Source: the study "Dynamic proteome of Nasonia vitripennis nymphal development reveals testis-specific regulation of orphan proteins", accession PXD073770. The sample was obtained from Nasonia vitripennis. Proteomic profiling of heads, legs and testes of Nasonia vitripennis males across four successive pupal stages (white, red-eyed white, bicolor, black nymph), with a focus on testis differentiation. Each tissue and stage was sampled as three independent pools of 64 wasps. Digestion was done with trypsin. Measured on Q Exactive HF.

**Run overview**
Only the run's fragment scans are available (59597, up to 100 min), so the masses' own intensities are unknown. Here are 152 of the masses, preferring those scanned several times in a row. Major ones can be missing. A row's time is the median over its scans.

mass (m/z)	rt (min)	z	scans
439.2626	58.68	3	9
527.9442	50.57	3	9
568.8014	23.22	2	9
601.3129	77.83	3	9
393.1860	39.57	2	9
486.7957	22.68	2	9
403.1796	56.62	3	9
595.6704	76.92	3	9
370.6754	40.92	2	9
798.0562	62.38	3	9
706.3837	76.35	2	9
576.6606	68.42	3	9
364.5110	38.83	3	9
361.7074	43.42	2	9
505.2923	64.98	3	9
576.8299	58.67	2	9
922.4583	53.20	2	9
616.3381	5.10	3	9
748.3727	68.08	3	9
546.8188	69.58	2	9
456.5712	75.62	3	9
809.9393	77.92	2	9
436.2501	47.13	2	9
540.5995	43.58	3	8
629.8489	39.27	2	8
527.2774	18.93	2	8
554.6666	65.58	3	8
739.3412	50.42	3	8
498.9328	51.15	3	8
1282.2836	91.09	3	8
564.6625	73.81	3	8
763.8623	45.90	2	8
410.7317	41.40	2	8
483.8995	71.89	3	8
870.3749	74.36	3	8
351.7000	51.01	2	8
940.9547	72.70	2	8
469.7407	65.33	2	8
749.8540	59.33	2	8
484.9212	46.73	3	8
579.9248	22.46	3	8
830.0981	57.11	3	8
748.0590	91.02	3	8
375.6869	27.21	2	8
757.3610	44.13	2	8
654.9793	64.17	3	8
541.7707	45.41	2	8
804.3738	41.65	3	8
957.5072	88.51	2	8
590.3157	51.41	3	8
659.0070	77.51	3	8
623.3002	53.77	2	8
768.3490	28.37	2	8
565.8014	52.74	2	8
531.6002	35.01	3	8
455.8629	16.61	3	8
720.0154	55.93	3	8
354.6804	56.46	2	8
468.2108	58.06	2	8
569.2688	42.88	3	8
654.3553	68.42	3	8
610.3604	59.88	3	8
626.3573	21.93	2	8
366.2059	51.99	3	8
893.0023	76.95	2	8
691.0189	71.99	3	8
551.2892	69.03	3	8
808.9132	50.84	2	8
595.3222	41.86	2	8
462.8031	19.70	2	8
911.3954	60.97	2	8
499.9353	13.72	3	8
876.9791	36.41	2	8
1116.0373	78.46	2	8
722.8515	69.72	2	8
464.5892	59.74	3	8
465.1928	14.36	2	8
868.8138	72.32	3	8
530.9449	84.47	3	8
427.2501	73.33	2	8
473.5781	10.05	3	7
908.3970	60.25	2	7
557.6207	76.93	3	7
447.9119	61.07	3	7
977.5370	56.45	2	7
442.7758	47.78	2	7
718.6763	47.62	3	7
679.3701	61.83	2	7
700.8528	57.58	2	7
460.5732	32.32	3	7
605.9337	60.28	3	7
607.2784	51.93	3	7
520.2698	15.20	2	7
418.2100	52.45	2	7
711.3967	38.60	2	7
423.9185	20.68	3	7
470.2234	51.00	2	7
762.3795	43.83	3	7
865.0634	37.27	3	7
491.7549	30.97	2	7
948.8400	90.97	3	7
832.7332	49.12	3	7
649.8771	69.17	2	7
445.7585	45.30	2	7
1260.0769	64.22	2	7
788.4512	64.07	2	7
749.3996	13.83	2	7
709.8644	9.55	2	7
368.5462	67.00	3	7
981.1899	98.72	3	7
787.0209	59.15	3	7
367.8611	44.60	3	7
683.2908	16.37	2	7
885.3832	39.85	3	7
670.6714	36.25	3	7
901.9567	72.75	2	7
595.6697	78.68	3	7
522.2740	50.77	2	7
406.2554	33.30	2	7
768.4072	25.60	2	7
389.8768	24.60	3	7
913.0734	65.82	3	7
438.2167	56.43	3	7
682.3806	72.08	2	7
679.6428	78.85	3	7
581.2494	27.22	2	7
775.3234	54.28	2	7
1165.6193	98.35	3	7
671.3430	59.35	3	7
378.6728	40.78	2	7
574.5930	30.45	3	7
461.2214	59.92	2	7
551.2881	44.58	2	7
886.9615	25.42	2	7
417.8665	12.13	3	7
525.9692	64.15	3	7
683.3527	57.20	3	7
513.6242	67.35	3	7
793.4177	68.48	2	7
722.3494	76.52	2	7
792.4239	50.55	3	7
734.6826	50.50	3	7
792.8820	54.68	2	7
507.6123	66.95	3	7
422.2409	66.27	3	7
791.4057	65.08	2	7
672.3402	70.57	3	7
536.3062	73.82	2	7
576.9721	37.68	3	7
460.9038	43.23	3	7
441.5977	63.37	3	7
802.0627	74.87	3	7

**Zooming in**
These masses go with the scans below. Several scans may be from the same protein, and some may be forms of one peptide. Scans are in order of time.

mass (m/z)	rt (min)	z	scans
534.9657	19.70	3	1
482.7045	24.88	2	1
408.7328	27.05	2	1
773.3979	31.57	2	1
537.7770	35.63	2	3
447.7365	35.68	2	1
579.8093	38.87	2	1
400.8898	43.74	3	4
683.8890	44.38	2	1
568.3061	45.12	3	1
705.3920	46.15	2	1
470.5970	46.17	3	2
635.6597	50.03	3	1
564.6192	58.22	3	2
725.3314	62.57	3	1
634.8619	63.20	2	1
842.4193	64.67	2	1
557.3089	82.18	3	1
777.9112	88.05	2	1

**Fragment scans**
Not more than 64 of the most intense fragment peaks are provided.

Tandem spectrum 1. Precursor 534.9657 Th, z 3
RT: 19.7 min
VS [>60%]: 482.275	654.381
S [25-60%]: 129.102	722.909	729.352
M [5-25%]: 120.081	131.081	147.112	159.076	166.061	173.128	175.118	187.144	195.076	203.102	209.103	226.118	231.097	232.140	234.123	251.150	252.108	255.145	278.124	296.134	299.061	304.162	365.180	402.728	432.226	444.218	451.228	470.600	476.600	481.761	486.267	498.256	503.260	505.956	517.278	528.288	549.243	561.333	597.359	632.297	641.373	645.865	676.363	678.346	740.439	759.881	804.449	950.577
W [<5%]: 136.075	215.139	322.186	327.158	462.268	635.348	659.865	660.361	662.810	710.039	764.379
Assignment: SAHNSRPIVIQQPR (confidence 99%)
Assigned peaks: 654.381 -> y11(2+); 482.275 -> y12(3+); 722.909 -> y12(2+); 597.359 -> y10(2+); 131.081 -> a2; 528.288 -> y4; 641.373 -> y5; 950.577 -> y8; 175.118 -> y1; 278.124 -> b3-H2O; 505.956 -> y13(3+); 296.134 -> b3; 432.226 -> b8(2+); 159.076 -> b2; 255.145 -> y2-NH3; 481.761 -> b9(2+); 740.439 -> y6; 645.865 -> y11-NH3(2+); 327.158 -> b6(2+)
Apparently also in the isolation window: IHAEIANKPSTPDGR/3 at m/z 535.95, with 232.140 -> y2; 251.150 -> b2; 322.186 -> b3; 444.218 -> y4; 451.228 -> b4; 632.297 -> y6; 635.348 -> b6; 729.352 -> y7

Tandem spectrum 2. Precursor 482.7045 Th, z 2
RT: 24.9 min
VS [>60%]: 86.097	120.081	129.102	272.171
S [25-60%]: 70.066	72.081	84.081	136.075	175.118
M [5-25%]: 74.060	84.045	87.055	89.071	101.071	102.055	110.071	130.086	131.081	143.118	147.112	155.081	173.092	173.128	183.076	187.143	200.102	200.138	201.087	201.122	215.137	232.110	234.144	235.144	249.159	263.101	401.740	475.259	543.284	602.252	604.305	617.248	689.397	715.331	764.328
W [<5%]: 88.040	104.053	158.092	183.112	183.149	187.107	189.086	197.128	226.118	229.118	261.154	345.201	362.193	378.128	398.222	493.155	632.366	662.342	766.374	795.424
Assignment: EAFDDDPR (confidence 95%)
Assigned peaks: 272.171 -> y2; 120.081 -> imm(F); 70.066 -> imm(P); 175.118 -> y1; 102.055 -> a1; 173.092 -> a2; 84.045 -> imm(E-H2O); 183.076 -> b2-H2O; 617.248 -> y5; 201.087 -> b2; 764.328 -> y6; 158.092 -> y1-NH3; 88.040 -> imm(D); 378.128 -> FDD internal; 493.155 -> FDDD internal

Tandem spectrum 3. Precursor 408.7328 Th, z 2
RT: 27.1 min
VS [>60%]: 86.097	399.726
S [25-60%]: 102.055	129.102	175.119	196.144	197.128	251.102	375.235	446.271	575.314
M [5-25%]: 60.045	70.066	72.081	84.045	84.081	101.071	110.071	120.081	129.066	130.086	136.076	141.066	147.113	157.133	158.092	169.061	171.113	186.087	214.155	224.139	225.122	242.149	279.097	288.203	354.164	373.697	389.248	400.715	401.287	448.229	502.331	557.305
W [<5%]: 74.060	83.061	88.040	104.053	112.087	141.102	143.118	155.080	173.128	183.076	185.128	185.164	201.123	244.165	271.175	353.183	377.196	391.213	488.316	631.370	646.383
Assignment: QLEASLR (confidence 99%)
Assigned peaks: 399.726 -> precursor-H2O(2+); 86.097 -> imm(L/I); 575.314 -> y5; 446.271 -> y4; 175.119 -> y1; 102.055 -> imm(E); 375.235 -> y3; 214.155 -> a2; 288.203 -> y2; 225.122 -> b2-NH3; 84.045 -> imm(E-H2O); 224.139 -> b2-H2O; 557.305 -> y5-H2O; 101.071 -> a1; 158.092 -> y1-NH3; 354.164 -> b3-NH3; 242.149 -> b2; 60.045 -> imm(S); 112.087 -> imm(R-NH3); 173.128 -> SL-CO internal; 201.123 -> SL internal; 353.183 -> b3-H2O; 271.175 -> y2-NH3

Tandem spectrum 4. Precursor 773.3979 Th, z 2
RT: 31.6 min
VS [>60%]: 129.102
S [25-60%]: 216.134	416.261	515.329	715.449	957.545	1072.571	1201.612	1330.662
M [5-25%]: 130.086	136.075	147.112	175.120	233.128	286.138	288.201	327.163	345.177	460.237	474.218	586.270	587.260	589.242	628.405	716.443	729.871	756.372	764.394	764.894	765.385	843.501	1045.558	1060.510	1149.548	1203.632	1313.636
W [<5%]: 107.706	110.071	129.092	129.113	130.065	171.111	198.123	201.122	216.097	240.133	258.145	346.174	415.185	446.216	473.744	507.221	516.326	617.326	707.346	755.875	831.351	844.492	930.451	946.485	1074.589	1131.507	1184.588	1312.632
Assignment: SKEEDNQSIVQLR (confidence 99%)
Assigned peaks: 1330.662 -> y11; 715.449 -> y6; 957.545 -> y8; 216.134 -> b2; 1201.612 -> y10; 416.261 -> y3; 515.329 -> y4; 1072.571 -> y9; 764.894 -> precursor-NH3(2+); 345.177 -> b3; 589.242 -> b5; 175.120 -> y1; 764.394 -> precursor-H2O(2+); 288.201 -> y2; 729.871 -> y12(2+); 843.501 -> y7; 327.163 -> b3-H2O; 628.405 -> y5; 474.218 -> b4; 1313.636 -> y11-NH3; 1312.632 -> y11-H2O; 240.133 -> KE-H2O internal; 198.123 -> b2-H2O; 831.351 -> b7; 129.113 -> imm(R); 1184.588 -> y10-NH3; 216.097 -> QS internal; 201.122 -> SI internal; 258.145 -> KE internal; 507.221 -> b9-H2O(2+)

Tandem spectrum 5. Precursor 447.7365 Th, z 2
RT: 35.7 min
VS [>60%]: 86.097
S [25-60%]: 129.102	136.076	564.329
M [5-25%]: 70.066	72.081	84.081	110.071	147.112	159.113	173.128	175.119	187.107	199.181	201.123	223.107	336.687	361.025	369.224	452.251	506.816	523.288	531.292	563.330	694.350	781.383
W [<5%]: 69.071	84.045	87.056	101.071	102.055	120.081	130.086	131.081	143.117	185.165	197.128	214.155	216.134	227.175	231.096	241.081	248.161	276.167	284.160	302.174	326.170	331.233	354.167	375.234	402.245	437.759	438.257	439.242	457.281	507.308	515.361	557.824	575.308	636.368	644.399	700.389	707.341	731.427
Assignment: ISYENLR (confidence 99%)
Assigned peaks: 86.097 -> imm(L/I); 136.076 -> imm(Y); 175.119 -> y1; 781.383 -> y6; 173.128 -> a2; 694.350 -> y5; 201.123 -> b2; 531.292 -> y4; 87.056 -> imm(N); 84.045 -> imm(E-H2O); 102.055 -> imm(E); 402.245 -> y3

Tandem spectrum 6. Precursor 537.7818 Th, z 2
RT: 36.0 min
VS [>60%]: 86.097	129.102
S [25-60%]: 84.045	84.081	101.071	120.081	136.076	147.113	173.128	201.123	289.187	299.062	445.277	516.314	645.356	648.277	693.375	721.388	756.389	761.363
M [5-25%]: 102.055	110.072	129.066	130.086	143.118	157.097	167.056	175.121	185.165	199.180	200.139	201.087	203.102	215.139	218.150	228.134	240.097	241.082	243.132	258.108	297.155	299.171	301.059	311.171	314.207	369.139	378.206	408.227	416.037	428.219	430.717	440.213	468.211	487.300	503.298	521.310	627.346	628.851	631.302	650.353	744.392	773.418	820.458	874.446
Assignment: TVILSEC(+57.02)PR (confidence 98%)
Assigned peaks: 86.097 -> imm(L/I); 173.128 -> a2; 201.123 -> b2; 84.045 -> imm(E-H2O); 648.277 -> y5; 761.363 -> y6; 874.446 -> y7; 102.055 -> imm(E); 175.121 -> y1; 314.207 -> b3

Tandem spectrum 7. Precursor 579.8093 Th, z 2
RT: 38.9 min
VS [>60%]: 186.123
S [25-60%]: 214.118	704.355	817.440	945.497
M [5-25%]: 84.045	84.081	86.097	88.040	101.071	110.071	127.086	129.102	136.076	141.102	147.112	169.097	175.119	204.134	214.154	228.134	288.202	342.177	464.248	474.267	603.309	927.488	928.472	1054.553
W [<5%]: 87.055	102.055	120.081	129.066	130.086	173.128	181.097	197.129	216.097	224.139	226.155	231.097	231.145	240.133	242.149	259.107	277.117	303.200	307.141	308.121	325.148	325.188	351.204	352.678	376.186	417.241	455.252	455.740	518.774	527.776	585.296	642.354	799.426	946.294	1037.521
Assignment: NVQLTEGEIR (confidence 99%)
Assigned peaks: 186.123 -> a2; 945.497 -> y8; 704.355 -> y6; 817.440 -> y7; 214.118 -> b2; 342.177 -> b3; 101.071 -> imm(Q); 474.267 -> y4; 464.248 -> y8-H2O(2+); 288.202 -> y2; 603.309 -> y5; 928.472 -> y8-NH3; 175.119 -> y1; 86.097 -> imm(L/I); 84.045 -> imm(E-H2O); 927.488 -> y8-H2O; 228.134 -> VQ internal; 214.154 -> QL-CO internal; 242.149 -> QL internal; 325.148 -> b3-NH3; 87.055 -> a1; 102.055 -> imm(E); 799.426 -> y7-H2O; 417.241 -> y3; 585.296 -> y5-H2O; 352.678 -> y6(2+); 231.097 -> TE internal

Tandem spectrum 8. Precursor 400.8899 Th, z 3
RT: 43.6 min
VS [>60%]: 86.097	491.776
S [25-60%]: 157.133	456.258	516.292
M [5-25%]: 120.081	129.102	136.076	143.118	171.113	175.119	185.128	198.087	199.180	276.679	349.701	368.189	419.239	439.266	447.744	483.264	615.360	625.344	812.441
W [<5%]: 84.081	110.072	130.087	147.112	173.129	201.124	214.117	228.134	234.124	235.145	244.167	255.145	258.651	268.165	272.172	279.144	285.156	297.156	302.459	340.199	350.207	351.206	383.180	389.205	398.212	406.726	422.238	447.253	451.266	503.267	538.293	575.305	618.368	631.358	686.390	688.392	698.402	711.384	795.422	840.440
Assignment: no peptide assigned

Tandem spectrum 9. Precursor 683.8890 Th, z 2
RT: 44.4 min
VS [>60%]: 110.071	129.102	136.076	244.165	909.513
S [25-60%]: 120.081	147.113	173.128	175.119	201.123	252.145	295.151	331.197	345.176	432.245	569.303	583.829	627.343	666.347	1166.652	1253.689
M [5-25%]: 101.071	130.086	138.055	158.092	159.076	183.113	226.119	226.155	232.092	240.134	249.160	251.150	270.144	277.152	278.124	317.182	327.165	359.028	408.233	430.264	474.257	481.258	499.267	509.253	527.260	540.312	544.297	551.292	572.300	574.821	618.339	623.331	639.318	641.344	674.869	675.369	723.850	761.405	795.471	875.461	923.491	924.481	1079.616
Assignment: ISSGLNLLHTSPK (confidence 99%)
Assigned peaks: 129.102 -> y1-H2O; 110.071 -> imm(H); 909.513 -> y8; 244.165 -> y2; 569.303 -> y5; 201.123 -> b2; 1166.652 -> y11; 173.128 -> a2; 627.343 -> y12(2+); 147.113 -> y1; 583.829 -> y11(2+); 1253.689 -> y12; 331.197 -> y3; 345.176 -> b4; 432.245 -> y4; 795.471 -> y7; 1079.616 -> y10; 183.113 -> b2-H2O; 574.821 -> y11-H2O(2+); 540.312 -> y10(2+); 675.369 -> precursor-NH3(2+); 270.144 -> b3-H2O; 130.086 -> y1-NH3; 226.155 -> y2-H2O; 551.292 -> y5-H2O; 618.339 -> y12-H2O(2+); 327.165 -> b4-H2O; 572.300 -> b6; 251.150 -> LH internal; 317.182 -> a4; 232.092 -> SSG internal

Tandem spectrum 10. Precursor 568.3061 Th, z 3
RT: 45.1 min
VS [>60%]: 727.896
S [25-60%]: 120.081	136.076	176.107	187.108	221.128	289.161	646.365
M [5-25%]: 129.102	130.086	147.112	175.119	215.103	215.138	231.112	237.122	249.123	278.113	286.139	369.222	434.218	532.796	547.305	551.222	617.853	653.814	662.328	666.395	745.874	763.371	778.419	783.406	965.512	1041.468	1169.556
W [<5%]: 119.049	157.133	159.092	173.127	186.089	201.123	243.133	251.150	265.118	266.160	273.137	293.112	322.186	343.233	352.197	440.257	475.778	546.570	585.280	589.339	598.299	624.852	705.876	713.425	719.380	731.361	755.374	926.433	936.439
Assignment: FTYGGLNAGRPVTPPR (confidence 99%)
Assigned peaks: 727.896 -> y14(2+); 646.365 -> y13(2+); 136.076 -> imm(Y); 120.081 -> imm(F); 221.128 -> a2; 778.419 -> y15(2+); 532.796 -> y10(2+); 617.853 -> y12(2+); 249.123 -> b2; 175.119 -> y1; 666.395 -> y6; 237.122 -> TY-CO internal; 278.113 -> YGG internal; 231.112 -> b2-H2O; 369.222 -> y3; 440.257 -> y8(2+); 265.118 -> TY internal; 352.197 -> y3-NH3; 475.778 -> y9(2+); 589.339 -> y11(2+); 201.123 -> VT internal; 173.127 -> VT-CO internal; 719.380 -> y14-NH3(2+)

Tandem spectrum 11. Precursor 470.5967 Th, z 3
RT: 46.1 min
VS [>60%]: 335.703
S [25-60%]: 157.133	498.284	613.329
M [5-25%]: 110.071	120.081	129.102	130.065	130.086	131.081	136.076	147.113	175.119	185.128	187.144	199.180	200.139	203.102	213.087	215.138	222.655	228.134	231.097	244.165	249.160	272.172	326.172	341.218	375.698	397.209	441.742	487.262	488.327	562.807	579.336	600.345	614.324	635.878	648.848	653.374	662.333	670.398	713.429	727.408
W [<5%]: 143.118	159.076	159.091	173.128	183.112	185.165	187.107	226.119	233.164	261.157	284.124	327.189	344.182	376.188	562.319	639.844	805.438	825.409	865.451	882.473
Assignment: LATELPDPELRR (confidence 99%)
Assigned peaks: 335.703 -> y5(2+); 613.329 -> y10(2+); 157.133 -> a2; 498.284 -> y8(2+); 441.742 -> y7(2+); 175.119 -> y1; 185.128 -> b2; 231.097 -> TE internal; 648.848 -> y11(2+); 670.398 -> y5; 562.807 -> y9(2+); 213.087 -> PD internal; 222.655 -> y3(2+); 203.102 -> TE-CO internal; 653.374 -> y5-NH3; 326.172 -> LPD internal; 397.209 -> b4-H2O; 639.844 -> y11-H2O(2+); 344.182 -> TEL internal; 327.189 -> y5-NH3(2+); 882.473 -> y7; 865.451 -> y7-NH3
Apparently also in the isolation window: NLIIPGGTR/2 at m/z 470.78, with 228.134 -> b2; 341.218 -> b3; 487.262 -> y5; 600.345 -> y6; 713.429 -> y7

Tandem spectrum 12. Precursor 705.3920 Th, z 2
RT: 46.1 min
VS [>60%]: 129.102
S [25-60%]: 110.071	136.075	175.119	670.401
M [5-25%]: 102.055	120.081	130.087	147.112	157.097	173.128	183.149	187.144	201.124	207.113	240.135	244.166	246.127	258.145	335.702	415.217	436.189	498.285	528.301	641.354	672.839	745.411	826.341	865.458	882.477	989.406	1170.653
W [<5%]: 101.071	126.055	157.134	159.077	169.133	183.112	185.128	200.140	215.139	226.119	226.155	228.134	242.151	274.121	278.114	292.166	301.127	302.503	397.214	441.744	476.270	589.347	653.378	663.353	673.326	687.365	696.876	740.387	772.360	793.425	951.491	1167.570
Same neutral mass as scan 11, in a different charge state and at about the same time. Shared peaks include scan 11's b2, y1, y5, y7, y7(2+) and y8(2+).
Assignment: LATELPDPELRR (confidence 90%)
Assigned peaks: 670.401 -> y5; 175.119 -> y1; 528.301 -> b5; 415.217 -> b4; 865.458 -> y7-NH3; 882.477 -> y7; 498.285 -> y8(2+); 102.055 -> imm(E); 653.378 -> y5-NH3; 157.134 -> a2; 696.876 -> precursor-NH3(2+); 740.387 -> b7; 441.744 -> y7(2+); 185.128 -> b2; 397.214 -> b4-H2O

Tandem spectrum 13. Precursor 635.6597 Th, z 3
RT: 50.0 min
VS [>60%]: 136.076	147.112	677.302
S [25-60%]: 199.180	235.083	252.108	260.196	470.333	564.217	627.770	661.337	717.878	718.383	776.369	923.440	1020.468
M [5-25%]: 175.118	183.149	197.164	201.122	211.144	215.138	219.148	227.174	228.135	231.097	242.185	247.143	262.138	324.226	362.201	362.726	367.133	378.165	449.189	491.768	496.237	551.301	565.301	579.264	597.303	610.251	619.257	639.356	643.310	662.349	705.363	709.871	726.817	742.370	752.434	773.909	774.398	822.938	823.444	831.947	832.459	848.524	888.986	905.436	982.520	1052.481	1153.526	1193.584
Assignment: GRKPAEITEFVLDNC(+57.02)R (confidence 99%)
Assigned peaks: 677.302 -> y5; 776.369 -> y6; 564.217 -> y4; 923.440 -> y7; 449.189 -> y3; 639.356 -> b6; 175.118 -> y1; 1052.481 -> y8; 905.436 -> y7-H2O; 1153.526 -> y9; 491.768 -> b9(2+); 565.301 -> b10(2+); 247.143 -> b5-NH3(2+); 982.520 -> b9; 752.434 -> b7; 378.165 -> TEF internal

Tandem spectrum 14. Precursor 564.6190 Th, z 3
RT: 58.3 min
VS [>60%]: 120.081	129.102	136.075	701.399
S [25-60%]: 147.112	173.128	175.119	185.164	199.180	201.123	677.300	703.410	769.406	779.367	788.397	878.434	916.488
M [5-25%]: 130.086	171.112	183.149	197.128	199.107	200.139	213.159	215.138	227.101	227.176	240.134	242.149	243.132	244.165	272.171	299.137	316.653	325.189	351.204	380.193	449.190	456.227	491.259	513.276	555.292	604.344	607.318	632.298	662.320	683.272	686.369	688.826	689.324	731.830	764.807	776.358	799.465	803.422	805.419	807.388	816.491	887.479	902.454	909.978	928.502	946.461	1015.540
Compared with scan 13, the neutral mass is about 213.12 Da lighter. The peaks in common include that scan's y1, y3 and y5. Shifted by that mass: that scan's b9 to 769.406 (b7 here).
Assignment: KPAEITEFVLDNC(+57.02)R (confidence 90%)
Assigned peaks: 120.081 -> imm(F); 677.300 -> y5; 175.119 -> y1; 769.406 -> b7; 449.190 -> y3; 689.324 -> y11-H2O(2+); 1015.540 -> b9

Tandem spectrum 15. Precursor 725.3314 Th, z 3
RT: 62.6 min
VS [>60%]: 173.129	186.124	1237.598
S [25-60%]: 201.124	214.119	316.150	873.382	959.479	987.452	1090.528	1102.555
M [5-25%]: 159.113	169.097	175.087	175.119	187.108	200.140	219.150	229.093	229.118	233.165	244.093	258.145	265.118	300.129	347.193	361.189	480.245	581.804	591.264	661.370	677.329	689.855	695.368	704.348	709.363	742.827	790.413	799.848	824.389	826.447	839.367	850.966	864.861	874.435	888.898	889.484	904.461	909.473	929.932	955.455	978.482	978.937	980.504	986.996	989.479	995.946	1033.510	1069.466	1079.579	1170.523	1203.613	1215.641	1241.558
Assignment: SLDLFNNEATNMDNYREK (confidence 99%)
Assigned peaks: 173.129 -> a2; 316.150 -> b3; 201.124 -> b2; 873.382 -> y14(2+); 1241.558 -> y10; 1170.523 -> y9; 799.848 -> y13(2+); 709.363 -> y5; 824.389 -> y6; 742.827 -> y12(2+); 1069.466 -> y8; 929.932 -> y15(2+); 258.145 -> y2-H2O; 864.861 -> y14-NH3(2+)
Apparently also in the isolation window: NVFGESDELIAEK/2 at m/z 725.86, with 214.119 -> b2; 347.193 -> y3; 361.189 -> b3; 904.461 -> y8; 1033.510 -> y9; 1090.528 -> y10; 1237.598 -> y11

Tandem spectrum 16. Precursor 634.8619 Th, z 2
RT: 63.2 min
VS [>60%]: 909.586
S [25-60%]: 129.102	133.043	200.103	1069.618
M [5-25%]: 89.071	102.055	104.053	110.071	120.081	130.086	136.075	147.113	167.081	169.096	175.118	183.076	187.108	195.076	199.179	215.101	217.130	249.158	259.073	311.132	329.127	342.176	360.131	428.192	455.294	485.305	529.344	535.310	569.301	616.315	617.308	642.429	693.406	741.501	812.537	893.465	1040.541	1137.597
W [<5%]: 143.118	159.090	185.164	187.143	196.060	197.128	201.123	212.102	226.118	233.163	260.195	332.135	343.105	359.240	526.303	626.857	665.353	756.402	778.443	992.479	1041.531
Assignment: AQC(+57.02)PAVIGLAIR (confidence 99%)
Assigned peaks: 909.586 -> y9; 200.103 -> b2; 1069.618 -> y10; 133.043 -> imm(C(cam)); 642.429 -> y6; 360.131 -> b3; 183.076 -> b2-NH3; 529.344 -> y5; 175.118 -> y1; 535.310 -> y10(2+); 741.501 -> y7; 329.127 -> C(+57.02)PA internal; 812.537 -> y8; 169.096 -> PA internal; 428.192 -> C(+57.02)PAV internal; 455.294 -> y9(2+); 343.105 -> b3-NH3; 332.135 -> a3; 359.240 -> y3

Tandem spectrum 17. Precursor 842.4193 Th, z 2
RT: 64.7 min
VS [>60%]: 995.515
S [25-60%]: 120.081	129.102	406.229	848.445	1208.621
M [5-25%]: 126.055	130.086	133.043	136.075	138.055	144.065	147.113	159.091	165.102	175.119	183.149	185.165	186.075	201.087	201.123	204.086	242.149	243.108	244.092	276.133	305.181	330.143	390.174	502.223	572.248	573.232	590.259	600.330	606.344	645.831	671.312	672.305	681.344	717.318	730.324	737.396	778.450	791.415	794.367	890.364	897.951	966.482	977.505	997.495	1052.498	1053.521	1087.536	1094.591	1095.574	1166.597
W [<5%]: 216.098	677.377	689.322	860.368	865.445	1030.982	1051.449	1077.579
Assignment: EAFQNVFGNATVTGTK (confidence 99%)
Assigned peaks: 995.515 -> y10; 129.102 -> y1-H2O; 120.081 -> imm(F); 848.445 -> y9; 406.229 -> y4; 1208.621 -> y12; 1094.591 -> y11; 147.113 -> y1; 276.133 -> FQ internal; 671.312 -> b6-H2O; 201.087 -> b2; 573.232 -> b5-NH3; 243.108 -> QN internal; 201.123 -> TV internal; 572.248 -> b5-H2O; 672.305 -> b6-NH3; 977.505 -> y10-H2O; 390.174 -> FQN internal; 130.086 -> y1-NH3; 590.259 -> b5; 330.143 -> b3-H2O; 606.344 -> y6; 791.415 -> y8; 305.181 -> y3; 677.377 -> y7; 689.322 -> b6

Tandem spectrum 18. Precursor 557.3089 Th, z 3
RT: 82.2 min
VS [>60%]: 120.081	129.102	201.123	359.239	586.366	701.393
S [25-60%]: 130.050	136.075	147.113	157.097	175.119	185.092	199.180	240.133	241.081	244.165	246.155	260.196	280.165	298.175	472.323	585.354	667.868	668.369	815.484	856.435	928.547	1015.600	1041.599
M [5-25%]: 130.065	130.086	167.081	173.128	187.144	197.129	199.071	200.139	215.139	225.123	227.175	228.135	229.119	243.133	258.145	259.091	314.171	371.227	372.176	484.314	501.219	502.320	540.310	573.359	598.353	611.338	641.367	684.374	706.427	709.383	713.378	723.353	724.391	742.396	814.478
Assignment: (+42.01)-SELEKLNIDNIIAR (confidence 99%)
Assigned peaks: 359.239 -> y3; 701.393 -> y6; 586.366 -> y5; 241.081 -> b2-H2O; 175.119 -> y1; 130.050 -> b1; 246.155 -> y2; 856.435 -> b7; 472.323 -> y4; 585.354 -> y10(2+); 1041.599 -> y9; 371.227 -> LEK internal; 372.176 -> b3; 814.478 -> y7; 259.091 -> b2; 742.396 -> b6; 724.391 -> b6-H2O; 501.219 -> b4; 484.314 -> LEKL internal
Apparently also in the isolation window: PSLLEALELK/2 at m/z 556.83, with 147.113 -> y1; 185.092 -> b2; 260.196 -> y2; 298.175 -> b3; 502.320 -> y4; 573.359 -> y5; 611.338 -> b6; 815.484 -> y7; 1015.600 -> y9

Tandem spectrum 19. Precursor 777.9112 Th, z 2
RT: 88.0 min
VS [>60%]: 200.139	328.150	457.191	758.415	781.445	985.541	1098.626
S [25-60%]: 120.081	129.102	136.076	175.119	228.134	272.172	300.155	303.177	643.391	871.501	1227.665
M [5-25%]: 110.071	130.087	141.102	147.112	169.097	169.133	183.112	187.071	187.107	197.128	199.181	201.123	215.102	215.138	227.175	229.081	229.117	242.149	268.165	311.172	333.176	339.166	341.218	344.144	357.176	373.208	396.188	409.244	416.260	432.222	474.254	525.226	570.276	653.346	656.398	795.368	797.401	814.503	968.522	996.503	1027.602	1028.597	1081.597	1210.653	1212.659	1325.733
Assignment: (+42.01)-ADVELNIDNLIQR (confidence 99%)
Assigned peaks: 328.150 -> b3; 985.541 -> y8; 457.191 -> b4; 758.415 -> y6; 1098.626 -> y9; 300.155 -> a3; 1227.665 -> y10; 175.119 -> y1; 871.501 -> y7; 643.391 -> y5; 303.177 -> y2; 187.107 -> DV-CO internal; 229.081 -> b2; 416.260 -> y3; 229.117 -> VE internal; 570.276 -> b5; 344.144 -> DVE internal; 968.522 -> y8-NH3; 201.123 -> VE-CO internal; 797.401 -> b7; 339.166 -> ELN-H2O internal; 215.102 -> DV internal; 1081.597 -> y9-NH3; 199.181 -> LI-CO internal; 242.149 -> IQ internal; 357.176 -> ELN internal; 227.175 -> LI internal
Apparently also in the isolation window: NILGFNIPPLTPEK/2 at m/z 776.94, with 147.112 -> y1; 228.134 -> b2; 341.218 -> b3; 373.208 -> y3; 474.254 -> y4; 781.445 -> y7; 1212.659 -> y11

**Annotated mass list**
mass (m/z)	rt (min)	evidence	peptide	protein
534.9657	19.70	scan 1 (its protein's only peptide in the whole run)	SAHNSRPIVIQQPR	Death-associated protein 1 (A0A7M7GB17) (rests on one peptide)
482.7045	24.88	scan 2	EAFDDDPR	Cullin-5 (A0A7M7Q9J5)
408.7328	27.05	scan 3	QLEASLR	Cullin-5 (A0A7M7Q9J5)
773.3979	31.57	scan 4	SKEEDNQSIVQLR	Cullin-5 (A0A7M7Q9J5)
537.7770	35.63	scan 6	TVILSEC(+57.02)PR	Cullin-5 (A0A7M7Q9J5)
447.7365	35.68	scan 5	ISYENLR	Cullin-5 (A0A7M7Q9J5)
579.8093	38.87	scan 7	NVQLTEGEIR	Serine/threonine-protein phosphatase (A0A7M7G476)
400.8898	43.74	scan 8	unknown	-
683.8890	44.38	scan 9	ISSGLNLLHTSPK	Acidic leucine-rich nuclear phosphoprotein 32 family member A (A0A7M7QKJ5)
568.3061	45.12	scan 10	FTYGGLNAGRPVTPPR	Serine/threonine-protein phosphatase (A0A7M7G476)
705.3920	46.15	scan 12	LATELPDPELRR	Cullin-5 (A0A7M7Q9J5)
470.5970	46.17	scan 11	LATELPDPELRR	Cullin-5 (A0A7M7Q9J5)
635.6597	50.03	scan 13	GRKPAEITEFVLDNC(+57.02)R	Acidic leucine-rich nuclear phosphoprotein 32 family member A (A0A7M7QKJ5)
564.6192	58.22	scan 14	KPAEITEFVLDNC(+57.02)R	Acidic leucine-rich nuclear phosphoprotein 32 family member A (A0A7M7QKJ5)
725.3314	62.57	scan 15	SLDLFNNEATNMDNYREK	Acidic leucine-rich nuclear phosphoprotein 32 family member A (A0A7M7QKJ5)
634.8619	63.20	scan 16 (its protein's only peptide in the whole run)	AQC(+57.02)PAVIGLAIR	Elongin-B (A0A7M7G4Q0) (rests on one peptide)
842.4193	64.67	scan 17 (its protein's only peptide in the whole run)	EAFQNVFGNATVTGTK	Non-canonical purine NTP phosphatase/PRRC1 domain-containing protein (A0A7M7Q4F1) (rests on one peptide)
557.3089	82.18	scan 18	(+42.01)-SELEKLNIDNIIAR	Serine/threonine-protein phosphatase (A0A7M7G476)
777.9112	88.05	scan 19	(+42.01)-ADVELNIDNLIQR	a variant or close relative of Serine/threonine-protein phosphatase (A0A7M7G476)

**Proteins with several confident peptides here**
- Scans 2, 3, 4, 5, 6, 11 and 12: 6 peptides of Cullin-5 (A0A7M7Q9J5). These scans cover residues 107-113, 269-277, 351-358, 633-651 and 718-730 of its 799 residues.
- Scans 7, 10, 18 and 19: 4 peptides of Serine/threonine-protein phosphatase (100117237, A0A7M7G476) or of its close relatives.
- Scans 9, 13, 14 and 15: 4 peptides of Acidic leucine-rich nuclear phosphoprotein 32 family member A (A0A7M7QKJ5). These scans cover residues 20-35, 81-93 and 121-138 of its 269 residues.